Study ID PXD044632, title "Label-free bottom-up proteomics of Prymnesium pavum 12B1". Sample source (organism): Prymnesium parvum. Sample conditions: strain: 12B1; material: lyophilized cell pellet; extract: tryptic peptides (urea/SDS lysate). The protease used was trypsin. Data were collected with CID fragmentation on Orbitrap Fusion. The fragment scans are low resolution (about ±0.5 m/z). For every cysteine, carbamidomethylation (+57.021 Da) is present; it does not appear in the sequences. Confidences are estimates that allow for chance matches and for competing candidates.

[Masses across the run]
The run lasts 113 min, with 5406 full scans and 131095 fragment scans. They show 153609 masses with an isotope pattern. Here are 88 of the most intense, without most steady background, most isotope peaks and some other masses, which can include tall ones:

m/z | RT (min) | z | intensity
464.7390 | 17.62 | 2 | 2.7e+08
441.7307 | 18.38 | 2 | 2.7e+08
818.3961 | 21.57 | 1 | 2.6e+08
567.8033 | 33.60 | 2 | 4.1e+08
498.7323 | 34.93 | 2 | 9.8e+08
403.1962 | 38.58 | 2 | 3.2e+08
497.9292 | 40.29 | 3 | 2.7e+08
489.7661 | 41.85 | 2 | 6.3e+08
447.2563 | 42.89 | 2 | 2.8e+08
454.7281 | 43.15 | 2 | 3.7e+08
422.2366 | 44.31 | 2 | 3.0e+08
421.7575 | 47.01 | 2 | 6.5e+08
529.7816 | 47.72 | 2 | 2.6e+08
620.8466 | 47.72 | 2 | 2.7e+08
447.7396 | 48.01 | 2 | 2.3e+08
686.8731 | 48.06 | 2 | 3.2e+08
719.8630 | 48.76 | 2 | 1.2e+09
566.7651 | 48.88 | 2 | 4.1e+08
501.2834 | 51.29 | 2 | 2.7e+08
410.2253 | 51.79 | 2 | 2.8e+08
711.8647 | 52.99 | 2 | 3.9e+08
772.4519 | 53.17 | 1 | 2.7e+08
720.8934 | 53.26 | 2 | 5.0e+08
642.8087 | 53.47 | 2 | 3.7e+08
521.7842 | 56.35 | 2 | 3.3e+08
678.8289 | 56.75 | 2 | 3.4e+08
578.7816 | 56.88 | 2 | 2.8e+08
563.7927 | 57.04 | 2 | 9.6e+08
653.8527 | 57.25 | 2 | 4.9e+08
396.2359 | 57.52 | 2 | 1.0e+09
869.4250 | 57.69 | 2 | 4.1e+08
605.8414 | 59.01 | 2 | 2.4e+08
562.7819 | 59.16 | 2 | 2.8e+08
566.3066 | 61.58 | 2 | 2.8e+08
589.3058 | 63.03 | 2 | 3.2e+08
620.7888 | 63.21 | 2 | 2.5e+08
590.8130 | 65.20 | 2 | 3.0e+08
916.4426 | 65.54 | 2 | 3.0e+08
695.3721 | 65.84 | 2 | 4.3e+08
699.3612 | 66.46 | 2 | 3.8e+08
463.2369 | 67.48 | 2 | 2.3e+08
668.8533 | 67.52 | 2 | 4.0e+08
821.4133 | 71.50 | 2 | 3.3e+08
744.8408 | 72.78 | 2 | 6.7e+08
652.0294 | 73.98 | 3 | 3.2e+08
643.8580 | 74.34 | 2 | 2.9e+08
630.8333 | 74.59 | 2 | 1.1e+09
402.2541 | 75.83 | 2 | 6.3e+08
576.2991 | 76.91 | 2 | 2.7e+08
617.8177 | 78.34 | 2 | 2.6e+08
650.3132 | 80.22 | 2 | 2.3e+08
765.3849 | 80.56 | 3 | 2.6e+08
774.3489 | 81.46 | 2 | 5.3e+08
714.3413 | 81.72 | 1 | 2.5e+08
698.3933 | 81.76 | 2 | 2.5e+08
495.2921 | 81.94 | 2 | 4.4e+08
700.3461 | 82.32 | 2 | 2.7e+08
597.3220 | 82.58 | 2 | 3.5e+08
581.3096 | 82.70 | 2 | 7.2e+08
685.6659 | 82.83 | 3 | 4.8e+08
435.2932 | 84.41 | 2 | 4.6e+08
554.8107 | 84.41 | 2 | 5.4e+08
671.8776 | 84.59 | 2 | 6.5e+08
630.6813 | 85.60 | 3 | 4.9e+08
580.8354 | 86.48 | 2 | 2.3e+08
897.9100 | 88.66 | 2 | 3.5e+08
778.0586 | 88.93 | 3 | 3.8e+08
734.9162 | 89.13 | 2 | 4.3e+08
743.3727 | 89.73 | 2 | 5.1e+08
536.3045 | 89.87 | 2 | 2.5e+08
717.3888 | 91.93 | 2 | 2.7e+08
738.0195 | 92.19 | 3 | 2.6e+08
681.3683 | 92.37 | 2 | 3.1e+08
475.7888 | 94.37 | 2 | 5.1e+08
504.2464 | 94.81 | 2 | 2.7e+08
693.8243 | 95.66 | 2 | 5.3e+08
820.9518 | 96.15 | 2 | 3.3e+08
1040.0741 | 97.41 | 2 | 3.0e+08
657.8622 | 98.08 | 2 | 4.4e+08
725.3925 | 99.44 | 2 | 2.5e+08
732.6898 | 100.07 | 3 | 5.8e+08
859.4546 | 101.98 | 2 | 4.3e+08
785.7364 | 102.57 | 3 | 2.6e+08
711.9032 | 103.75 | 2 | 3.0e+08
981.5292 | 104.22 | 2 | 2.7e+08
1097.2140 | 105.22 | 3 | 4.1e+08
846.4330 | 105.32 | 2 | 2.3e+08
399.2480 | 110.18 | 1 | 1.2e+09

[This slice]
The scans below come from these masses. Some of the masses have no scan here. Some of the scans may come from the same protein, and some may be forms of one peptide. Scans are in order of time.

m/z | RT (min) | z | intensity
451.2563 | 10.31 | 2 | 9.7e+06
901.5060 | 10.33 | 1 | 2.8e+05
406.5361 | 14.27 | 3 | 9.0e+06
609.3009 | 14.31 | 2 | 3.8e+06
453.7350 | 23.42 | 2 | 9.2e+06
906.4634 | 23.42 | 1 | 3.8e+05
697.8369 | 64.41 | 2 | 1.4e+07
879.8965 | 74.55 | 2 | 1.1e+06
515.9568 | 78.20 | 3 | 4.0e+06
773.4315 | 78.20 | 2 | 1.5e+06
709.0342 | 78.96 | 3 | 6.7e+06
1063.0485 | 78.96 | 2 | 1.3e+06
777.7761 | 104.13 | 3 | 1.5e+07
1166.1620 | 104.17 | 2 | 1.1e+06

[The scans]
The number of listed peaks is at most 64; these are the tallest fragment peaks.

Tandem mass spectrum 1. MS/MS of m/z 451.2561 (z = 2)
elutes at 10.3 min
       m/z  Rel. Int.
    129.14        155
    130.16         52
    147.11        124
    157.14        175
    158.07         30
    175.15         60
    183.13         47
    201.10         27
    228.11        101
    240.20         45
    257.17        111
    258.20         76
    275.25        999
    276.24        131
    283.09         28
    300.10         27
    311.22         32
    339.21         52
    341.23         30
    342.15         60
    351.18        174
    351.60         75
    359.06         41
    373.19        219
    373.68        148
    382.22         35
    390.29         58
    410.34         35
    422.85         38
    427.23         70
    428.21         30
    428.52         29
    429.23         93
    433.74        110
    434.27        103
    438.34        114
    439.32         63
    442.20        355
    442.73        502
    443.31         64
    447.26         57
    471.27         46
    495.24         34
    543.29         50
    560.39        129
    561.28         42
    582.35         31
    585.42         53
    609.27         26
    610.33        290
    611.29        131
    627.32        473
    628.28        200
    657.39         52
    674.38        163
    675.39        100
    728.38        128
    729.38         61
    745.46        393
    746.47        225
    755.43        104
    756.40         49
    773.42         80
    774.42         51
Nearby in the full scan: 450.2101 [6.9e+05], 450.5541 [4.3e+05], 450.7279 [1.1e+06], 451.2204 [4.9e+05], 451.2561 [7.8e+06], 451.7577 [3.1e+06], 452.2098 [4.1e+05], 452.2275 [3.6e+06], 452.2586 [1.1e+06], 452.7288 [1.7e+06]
Putative peptide: GVANLGDKK [0.99]
Source protein: Aminotransferase class I/classII large domain-containing protein (AB1Y20_015274, A0AB34JX97)
Interpreted peaks:
147.11 → y1
275.25 → y2
390.29 → y3
447.26 → y4
560.39 → y5
674.38 → y6
745.46 → y7
157.14 → b2
228.11 → b3
342.15 → b4
627.32 → b7
755.43 → b8
257.17 → y2-H2O
429.23 → y4-H2O
543.29 → y5-NH3
657.39 → y6-NH3
728.38 → y7-NH3
438.34 → b5-NH3
495.24 → b6-NH3
609.27 → b7-H2O
610.33 → b7-NH3
129.14 → a2 or y1-H2O
373.19 → y3-NH3 or y7++
442.73 → p-H2O++
561.28 → y5 13C
611.29 → b7-NH3 13C
628.28 → b7 13C
729.38 → y7-NH3 13C
746.47 → y7 13C
756.40 → b8 13C

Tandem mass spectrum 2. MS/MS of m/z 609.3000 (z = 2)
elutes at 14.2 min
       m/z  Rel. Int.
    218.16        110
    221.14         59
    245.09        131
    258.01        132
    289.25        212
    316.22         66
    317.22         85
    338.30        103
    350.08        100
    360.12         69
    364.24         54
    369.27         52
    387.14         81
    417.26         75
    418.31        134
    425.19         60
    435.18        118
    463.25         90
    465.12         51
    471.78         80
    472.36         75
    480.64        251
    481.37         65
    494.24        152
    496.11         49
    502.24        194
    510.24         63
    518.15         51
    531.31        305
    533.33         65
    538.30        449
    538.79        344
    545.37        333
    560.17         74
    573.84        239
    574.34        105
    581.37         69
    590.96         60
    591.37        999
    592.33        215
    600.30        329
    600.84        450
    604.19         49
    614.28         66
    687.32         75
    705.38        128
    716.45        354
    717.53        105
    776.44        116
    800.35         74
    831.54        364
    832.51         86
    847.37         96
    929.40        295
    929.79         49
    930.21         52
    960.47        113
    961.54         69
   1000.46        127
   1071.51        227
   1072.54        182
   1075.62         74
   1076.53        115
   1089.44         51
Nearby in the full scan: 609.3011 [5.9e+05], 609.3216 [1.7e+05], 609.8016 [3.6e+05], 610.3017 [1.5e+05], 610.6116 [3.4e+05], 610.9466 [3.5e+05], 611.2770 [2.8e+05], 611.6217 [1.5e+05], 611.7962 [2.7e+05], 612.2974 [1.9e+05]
Putative peptide: AADEDGKIEAAK [0.99]
Source protein: Heat shock protein 70 (AB1Y20_014530, A0AB34IAS9)
Interpreted peaks:
218.16 → y2
289.25 → y3
418.31 → y4
531.31 → y5
716.45 → y7
831.54 → y8
960.47 → y9
1075.62 → y10
538.30 → y10++
573.84 → y11++
258.01 → b3
387.14 → b4
502.24 → b5
687.32 → b7
800.35 → b8
929.40 → b9
1000.46 → b10
1071.51 → b11
471.78 → y9-H2O++
369.27 → b4-H2O
600.30 → p-H2O++
717.53 → y7 13C
832.51 → y8 13C
961.54 → y9 13C
1072.54 → b11 13C

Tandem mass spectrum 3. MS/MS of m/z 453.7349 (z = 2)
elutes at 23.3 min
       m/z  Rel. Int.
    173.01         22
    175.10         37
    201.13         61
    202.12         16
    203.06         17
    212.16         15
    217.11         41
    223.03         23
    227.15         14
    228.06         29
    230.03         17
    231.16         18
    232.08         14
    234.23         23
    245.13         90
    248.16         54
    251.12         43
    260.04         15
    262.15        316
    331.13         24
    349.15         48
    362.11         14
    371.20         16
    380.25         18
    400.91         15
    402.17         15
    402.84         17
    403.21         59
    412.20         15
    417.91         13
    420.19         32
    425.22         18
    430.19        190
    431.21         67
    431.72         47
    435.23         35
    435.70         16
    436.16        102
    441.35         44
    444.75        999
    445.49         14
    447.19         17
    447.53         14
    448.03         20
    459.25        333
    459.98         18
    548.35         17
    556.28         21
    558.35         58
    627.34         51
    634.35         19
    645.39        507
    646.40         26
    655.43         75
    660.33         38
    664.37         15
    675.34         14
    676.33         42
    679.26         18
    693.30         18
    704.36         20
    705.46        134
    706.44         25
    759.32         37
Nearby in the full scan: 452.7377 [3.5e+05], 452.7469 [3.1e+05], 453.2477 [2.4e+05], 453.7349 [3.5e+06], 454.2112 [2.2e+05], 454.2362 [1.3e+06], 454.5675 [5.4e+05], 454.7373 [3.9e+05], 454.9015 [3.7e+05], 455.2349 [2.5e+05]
Putative peptide: FNSVPNTK [0.99]
Source protein: Heat shock protein 70 (AB1Y20_014530, A0AB34IAS9)
Interpreted peaks:
248.16 → y2
459.25 → y4
558.35 → y5
645.39 → y6
759.32 → y7
262.15 → b2
349.15 → b3
627.34 → y6-H2O
245.13 → b2-NH3
331.13 → b3-H2O
430.19 → b4-H2O
234.23 → a2
420.19 → a4
444.75 → p-H2O++
646.40 → y6 13C

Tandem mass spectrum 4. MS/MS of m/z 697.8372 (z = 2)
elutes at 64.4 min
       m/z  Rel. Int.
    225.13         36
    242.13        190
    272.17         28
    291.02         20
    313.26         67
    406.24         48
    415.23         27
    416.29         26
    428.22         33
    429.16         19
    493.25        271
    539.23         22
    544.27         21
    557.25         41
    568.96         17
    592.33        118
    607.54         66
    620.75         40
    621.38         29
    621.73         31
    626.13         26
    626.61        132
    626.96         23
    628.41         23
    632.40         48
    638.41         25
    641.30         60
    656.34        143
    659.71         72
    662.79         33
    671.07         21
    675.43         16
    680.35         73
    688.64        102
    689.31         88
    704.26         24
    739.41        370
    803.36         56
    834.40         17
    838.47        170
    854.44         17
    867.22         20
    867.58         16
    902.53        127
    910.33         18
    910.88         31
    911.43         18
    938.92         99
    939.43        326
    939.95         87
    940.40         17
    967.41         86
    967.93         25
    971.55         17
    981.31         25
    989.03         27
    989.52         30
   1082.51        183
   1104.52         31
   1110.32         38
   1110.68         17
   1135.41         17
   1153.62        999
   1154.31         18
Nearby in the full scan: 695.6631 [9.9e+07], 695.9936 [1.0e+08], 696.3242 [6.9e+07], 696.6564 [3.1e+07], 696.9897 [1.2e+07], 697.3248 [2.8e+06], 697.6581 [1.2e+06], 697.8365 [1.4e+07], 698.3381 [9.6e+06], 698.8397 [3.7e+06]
Putative peptide: IQADEVFVSDGSK [0.99]
Source protein: Aminotransferase class I/classII large domain-containing protein (AB1Y20_015274, A0AB34JX97)
Interpreted peaks:
406.24 → y4
493.25 → y5
592.33 → y6
739.41 → y7
838.47 → y8
967.41 → y9
1082.51 → y10
1153.62 → y11
641.30 → y12++
242.13 → b2
313.26 → b3
428.22 → b4
557.25 → b5
656.34 → b6
803.36 → b7
902.53 → b8
989.52 → b9
1104.52 → b10
225.13 → b2-NH3
539.23 → b5-H2O
638.41 → b6-H2O
971.55 → b9-H2O
628.41 → a6
688.64 → p-H2O++

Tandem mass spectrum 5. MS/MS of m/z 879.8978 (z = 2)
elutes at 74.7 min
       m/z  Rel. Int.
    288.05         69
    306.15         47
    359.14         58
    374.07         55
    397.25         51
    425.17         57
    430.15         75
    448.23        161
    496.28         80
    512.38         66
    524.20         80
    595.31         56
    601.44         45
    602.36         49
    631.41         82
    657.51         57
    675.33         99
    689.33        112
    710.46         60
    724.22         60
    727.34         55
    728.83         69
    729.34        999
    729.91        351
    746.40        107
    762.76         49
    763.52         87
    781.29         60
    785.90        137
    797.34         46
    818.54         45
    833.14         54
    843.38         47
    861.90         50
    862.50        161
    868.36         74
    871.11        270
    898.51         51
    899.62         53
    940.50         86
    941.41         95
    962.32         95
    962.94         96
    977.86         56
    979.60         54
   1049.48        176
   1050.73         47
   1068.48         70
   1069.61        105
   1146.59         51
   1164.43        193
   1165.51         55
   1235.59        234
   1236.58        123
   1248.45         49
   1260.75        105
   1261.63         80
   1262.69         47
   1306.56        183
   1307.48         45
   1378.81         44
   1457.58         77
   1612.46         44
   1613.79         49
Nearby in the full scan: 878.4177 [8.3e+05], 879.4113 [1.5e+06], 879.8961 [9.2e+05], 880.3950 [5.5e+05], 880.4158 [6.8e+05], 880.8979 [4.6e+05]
Putative peptide: FSAFAADSSEAYDHIK [0.99]
Source protein: Heat shock protein 70 (AB1Y20_014530, A0AB34IAS9)
Interpreted peaks:
397.25 → y3
512.38 → y4
675.33 → y5
746.40 → y6
962.32 → y8
1049.48 → y9
1164.43 → y10
1235.59 → y11
1306.56 → y12
727.34 → y13++
762.76 → y14++
306.15 → b3
524.20 → b5
595.31 → b6
797.34 → b8
729.34 → y6-NH3
1146.59 → y10-H2O
288.05 → b3-H2O
425.17 → a4
496.28 → a5
871.11 → p-H2O++
1165.51 → y10 13C
1236.58 → y11 13C
1307.48 → y12 13C

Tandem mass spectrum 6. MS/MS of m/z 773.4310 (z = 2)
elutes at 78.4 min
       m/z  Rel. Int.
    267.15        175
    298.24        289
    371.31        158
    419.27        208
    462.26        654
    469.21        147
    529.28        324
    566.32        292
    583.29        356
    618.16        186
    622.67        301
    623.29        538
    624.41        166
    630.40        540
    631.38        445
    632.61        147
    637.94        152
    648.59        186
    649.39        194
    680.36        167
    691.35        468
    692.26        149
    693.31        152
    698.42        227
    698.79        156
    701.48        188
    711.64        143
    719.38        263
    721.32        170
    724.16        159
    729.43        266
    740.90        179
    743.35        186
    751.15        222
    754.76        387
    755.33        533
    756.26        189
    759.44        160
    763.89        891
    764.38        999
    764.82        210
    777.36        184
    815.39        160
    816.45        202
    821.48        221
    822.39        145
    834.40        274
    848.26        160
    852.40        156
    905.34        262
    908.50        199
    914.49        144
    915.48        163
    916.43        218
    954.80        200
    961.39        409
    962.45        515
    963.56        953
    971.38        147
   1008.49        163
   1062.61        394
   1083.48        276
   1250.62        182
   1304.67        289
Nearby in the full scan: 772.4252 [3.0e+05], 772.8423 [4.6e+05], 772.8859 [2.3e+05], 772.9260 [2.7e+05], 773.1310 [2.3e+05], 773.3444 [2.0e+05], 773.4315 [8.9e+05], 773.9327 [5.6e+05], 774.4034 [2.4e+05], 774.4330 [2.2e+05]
Putative peptide: LKEIVDAFTPAVSR [0.99]
Source protein: Heat shock protein 70 (AB1Y20_014530, A0AB34IAS9)
Interpreted peaks:
529.28 → y5
630.40 → y6
777.36 → y7
963.56 → y9
1062.61 → y10
1304.67 → y12
371.31 → b3
583.29 → b5
698.42 → b6
916.43 → b8
759.44 → y7-H2O
566.32 → b5-NH3
680.36 → b6-H2O
764.38 → p-H2O++

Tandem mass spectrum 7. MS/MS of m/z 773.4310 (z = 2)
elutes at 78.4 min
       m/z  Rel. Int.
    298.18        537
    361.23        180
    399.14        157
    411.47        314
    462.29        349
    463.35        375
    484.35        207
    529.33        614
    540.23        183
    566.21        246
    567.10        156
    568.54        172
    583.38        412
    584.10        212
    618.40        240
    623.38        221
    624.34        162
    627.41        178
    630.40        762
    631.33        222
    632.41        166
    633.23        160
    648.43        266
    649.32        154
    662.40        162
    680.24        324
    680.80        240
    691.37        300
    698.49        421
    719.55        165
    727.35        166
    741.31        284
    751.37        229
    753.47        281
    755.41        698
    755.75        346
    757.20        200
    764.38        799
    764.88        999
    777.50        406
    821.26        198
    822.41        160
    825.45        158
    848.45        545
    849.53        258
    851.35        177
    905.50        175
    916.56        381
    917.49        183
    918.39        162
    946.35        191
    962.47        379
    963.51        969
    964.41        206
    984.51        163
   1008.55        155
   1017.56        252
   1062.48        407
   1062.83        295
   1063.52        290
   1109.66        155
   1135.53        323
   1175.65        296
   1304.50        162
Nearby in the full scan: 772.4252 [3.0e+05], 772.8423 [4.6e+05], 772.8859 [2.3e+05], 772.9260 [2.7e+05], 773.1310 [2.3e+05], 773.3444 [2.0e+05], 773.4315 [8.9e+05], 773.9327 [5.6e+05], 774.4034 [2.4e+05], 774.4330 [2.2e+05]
Same precursor as scan 6 and at about the same time. Shared peaks include scan 6's b5, b6, b8, y5, y6, y7, y9 and y10.
Putative peptide: LKEIVDAFTPAVSR [0.99]
Source protein: Heat shock protein 70 (AB1Y20_014530, A0AB34IAS9)
Interpreted peaks:
361.23 → y3
529.33 → y5
630.40 → y6
777.50 → y7
848.45 → y8
963.51 → y9
1062.48 → y10
1175.65 → y11
484.35 → b4
583.38 → b5
698.49 → b6
916.56 → b8
1017.56 → b9
751.37 → b7-H2O
764.38 → p-H2O++
631.33 → y6 13C
849.53 → y8 13C
917.49 → b8 13C
964.41 → y9 13C

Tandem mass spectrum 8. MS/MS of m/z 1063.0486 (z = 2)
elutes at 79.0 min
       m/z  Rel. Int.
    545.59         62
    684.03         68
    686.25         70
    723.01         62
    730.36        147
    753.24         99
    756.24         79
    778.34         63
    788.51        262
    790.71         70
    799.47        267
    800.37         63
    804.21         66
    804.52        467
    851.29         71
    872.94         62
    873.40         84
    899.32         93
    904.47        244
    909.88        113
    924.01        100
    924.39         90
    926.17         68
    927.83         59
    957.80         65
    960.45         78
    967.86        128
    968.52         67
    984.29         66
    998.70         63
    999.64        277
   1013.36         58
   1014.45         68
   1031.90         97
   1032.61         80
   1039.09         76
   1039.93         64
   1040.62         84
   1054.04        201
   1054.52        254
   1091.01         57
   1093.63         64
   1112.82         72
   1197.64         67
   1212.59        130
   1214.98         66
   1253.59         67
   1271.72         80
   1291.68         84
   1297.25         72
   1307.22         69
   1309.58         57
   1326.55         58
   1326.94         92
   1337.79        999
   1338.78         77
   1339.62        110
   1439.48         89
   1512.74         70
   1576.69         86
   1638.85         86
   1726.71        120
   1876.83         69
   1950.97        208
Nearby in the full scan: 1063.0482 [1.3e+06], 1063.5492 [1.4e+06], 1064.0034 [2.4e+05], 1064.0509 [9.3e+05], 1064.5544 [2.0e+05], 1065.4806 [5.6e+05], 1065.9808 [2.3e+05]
Putative peptide: STEAENRPGAIAELQAQIAR [0.99]
Source protein: Heat shock protein 70 (AB1Y20_014530, A0AB34IAS9)
Interpreted peaks:
799.47 → y7
999.64 → y9
1112.82 → y10
1337.79 → y13
804.52 → y15++
904.47 → y17++
788.51 → b7
1013.36 → b10
1197.64 → b12
1326.55 → b13
1638.85 → b16
1950.97 → b19
924.39 → b9-H2O
1309.58 → b13-NH3
1054.04 → p-H2O++
800.37 → y7 13C
1338.78 → y13 13C

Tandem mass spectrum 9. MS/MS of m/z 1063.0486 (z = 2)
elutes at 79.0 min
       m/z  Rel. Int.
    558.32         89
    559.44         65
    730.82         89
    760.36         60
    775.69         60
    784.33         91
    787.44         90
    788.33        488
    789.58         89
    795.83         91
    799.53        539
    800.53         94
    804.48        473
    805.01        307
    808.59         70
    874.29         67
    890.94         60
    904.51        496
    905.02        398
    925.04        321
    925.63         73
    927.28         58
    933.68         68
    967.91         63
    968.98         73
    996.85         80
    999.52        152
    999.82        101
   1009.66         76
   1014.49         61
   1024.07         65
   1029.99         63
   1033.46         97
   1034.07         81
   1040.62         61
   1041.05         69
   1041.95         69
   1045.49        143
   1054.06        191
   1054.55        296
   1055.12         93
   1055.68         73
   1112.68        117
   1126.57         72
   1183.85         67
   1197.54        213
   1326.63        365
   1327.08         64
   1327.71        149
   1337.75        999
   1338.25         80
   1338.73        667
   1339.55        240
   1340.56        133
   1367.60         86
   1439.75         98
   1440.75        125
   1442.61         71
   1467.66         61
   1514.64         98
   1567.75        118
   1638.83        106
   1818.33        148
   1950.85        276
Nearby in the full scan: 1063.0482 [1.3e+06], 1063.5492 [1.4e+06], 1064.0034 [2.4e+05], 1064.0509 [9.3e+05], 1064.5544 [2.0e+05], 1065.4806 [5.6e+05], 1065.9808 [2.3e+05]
Same precursor as scan 8 and at about the same time. Recurring here: scan 8's b16, b19, y7, y9, y10, y13, y15++ and y17++.
Putative peptide: STEAENRPGAIAELQAQIAR [0.99]
Source protein: Heat shock protein 70 (AB1Y20_014530, A0AB34IAS9)
Interpreted peaks:
558.32 → y5
799.53 → y7
999.52 → y9
1112.68 → y10
1183.85 → y11
1337.75 → y13
804.48 → y15++
904.51 → y17++
968.98 → y18++
788.33 → b7
1126.57 → b11
1197.54 → b12
1326.63 → b13
1439.75 → b14
1567.75 → b15
784.33 → b15++
1638.83 → b16
1950.85 → b19
760.36 → a7
1054.06 → p-H2O++
800.53 → y7 13C

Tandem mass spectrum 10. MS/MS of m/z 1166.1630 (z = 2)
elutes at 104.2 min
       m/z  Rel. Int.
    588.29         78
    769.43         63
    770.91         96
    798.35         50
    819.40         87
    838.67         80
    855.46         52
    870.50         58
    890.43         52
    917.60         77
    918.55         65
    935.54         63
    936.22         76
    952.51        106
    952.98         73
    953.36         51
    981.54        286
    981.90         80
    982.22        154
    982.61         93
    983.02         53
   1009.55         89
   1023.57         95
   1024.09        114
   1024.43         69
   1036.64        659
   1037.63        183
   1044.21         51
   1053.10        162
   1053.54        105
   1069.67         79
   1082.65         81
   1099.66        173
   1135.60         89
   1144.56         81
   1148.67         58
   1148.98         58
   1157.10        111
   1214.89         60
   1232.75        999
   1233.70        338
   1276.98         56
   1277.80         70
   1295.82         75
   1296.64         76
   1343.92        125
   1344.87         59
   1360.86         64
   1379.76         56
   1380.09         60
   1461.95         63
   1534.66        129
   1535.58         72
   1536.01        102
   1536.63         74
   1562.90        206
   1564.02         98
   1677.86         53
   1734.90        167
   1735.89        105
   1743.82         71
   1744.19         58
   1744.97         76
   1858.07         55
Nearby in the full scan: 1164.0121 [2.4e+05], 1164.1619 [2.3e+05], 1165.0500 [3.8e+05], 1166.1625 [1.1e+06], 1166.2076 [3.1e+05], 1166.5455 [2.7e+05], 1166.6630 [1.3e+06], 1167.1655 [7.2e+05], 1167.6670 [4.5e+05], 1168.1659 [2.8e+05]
Putative peptide: IISLGIGDTTQPVPTHILSGLAK [0.99]
Source protein: Aminotransferase class I/classII large domain-containing protein (AB1Y20_015274, A0AB34JX97)
Interpreted peaks:
588.29 → y6
838.67 → y8
1036.64 → y10
1135.60 → y11
1232.75 → y12
1360.86 → y13
1461.95 → y14
1562.90 → y15
1677.86 → y16
1734.90 → y17
952.98 → y19++
1009.55 → y20++
1053.10 → y21++
769.43 → b8
870.50 → b9
1099.66 → b11
1295.82 → b13
1082.65 → b11-NH3
1277.80 → b13-H2O
1157.10 → p-H2O++
1037.63 → y10 13C
1233.70 → y12 13C
1296.64 → b13 13C
1564.02 → y15 13C
1735.89 → y17 13C

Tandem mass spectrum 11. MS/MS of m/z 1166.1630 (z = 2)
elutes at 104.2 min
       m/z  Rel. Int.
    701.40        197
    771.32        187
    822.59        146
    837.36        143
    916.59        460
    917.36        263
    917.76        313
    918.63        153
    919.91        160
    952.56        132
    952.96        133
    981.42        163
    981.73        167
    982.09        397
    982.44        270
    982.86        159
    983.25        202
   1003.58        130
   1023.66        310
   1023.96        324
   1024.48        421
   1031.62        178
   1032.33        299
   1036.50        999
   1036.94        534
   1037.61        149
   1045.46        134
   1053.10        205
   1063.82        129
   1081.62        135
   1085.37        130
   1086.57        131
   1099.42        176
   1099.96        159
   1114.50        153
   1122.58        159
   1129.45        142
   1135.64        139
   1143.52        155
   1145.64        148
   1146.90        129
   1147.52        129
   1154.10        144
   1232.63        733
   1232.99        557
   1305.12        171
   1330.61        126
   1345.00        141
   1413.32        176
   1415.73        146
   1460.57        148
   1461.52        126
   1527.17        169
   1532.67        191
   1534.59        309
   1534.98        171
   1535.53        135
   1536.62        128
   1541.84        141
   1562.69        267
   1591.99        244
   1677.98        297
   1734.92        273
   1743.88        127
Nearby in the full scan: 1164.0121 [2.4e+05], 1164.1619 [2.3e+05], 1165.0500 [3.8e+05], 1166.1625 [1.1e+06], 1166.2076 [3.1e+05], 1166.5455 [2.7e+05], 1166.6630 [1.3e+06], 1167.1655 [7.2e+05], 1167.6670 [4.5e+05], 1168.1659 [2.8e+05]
The same precursor as scan 10 and at about the same time. The peaks in common include scan 10's y10, y11, y12, y15, y16, y17, y19++ and y21++.
Putative peptide: IISLGIGDTTQPVPTHILSGLAK [0.99]
Source protein: Aminotransferase class I/classII large domain-containing protein (AB1Y20_015274, A0AB34JX97)
Interpreted peaks:
701.40 → y7
1036.50 → y10
1135.64 → y11
1232.63 → y12
1562.69 → y15
1677.98 → y16
1734.92 → y17
952.96 → y19++
1053.10 → y21++
1099.42 → b11
1743.88 → b17
1081.62 → b11-H2O

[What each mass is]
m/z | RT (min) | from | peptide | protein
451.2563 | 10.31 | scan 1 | GVANLGDKK | Aminotransferase class I/classII large domain-containing protein (A0AB34JX97)
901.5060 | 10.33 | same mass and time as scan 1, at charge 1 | GVANLGDKK | Aminotransferase class I/classII large domain-containing protein (A0AB34JX97)
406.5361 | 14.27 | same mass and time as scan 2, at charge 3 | AADEDGKIEAAK | Heat shock protein 70 (A0AB34IAS9)
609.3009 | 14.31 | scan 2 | AADEDGKIEAAK | Heat shock protein 70 (A0AB34IAS9)
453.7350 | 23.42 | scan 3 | FNSVPNTK | Heat shock protein 70 (A0AB34IAS9)
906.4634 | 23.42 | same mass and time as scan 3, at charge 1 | FNSVPNTK | Heat shock protein 70 (A0AB34IAS9)
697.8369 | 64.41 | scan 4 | IQADEVFVSDGSK | Aminotransferase class I/classII large domain-containing protein (A0AB34JX97)
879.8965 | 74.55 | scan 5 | FSAFAADSSEAYDHIK | Heat shock protein 70 (A0AB34IAS9)
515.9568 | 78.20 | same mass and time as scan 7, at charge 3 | LKEIVDAFTPAVSR | Heat shock protein 70 (A0AB34IAS9)
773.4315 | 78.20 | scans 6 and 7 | LKEIVDAFTPAVSR | Heat shock protein 70 (A0AB34IAS9)
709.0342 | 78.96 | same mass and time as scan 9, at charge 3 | STEAENRPGAIAELQAQIAR | Heat shock protein 70 (A0AB34IAS9)
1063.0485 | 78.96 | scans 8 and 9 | STEAENRPGAIAELQAQIAR | Heat shock protein 70 (A0AB34IAS9)
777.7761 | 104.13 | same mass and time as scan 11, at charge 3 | IISLGIGDTTQPVPTHILSGLAK | Aminotransferase class I/classII large domain-containing protein (A0AB34JX97)
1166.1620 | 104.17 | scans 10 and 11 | IISLGIGDTTQPVPTHILSGLAK | Aminotransferase class I/classII large domain-containing protein (A0AB34JX97)

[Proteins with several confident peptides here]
- Scans 1, 4, 10 and 11: 3 peptides of Aminotransferase class I/classII large domain-containing protein (AB1Y20_015274, A0AB34JX97). These scans cover residues 82-113 and 140-152 of its 451 residues.
- Scans 2, 3, 5, 6, 7, 8 and 9: 5 peptides of Heat shock protein 70 (AB1Y20_014530, A0AB34IAS9). These scans cover residues 442-449, 490-501 and 696-745 of its 851 residues.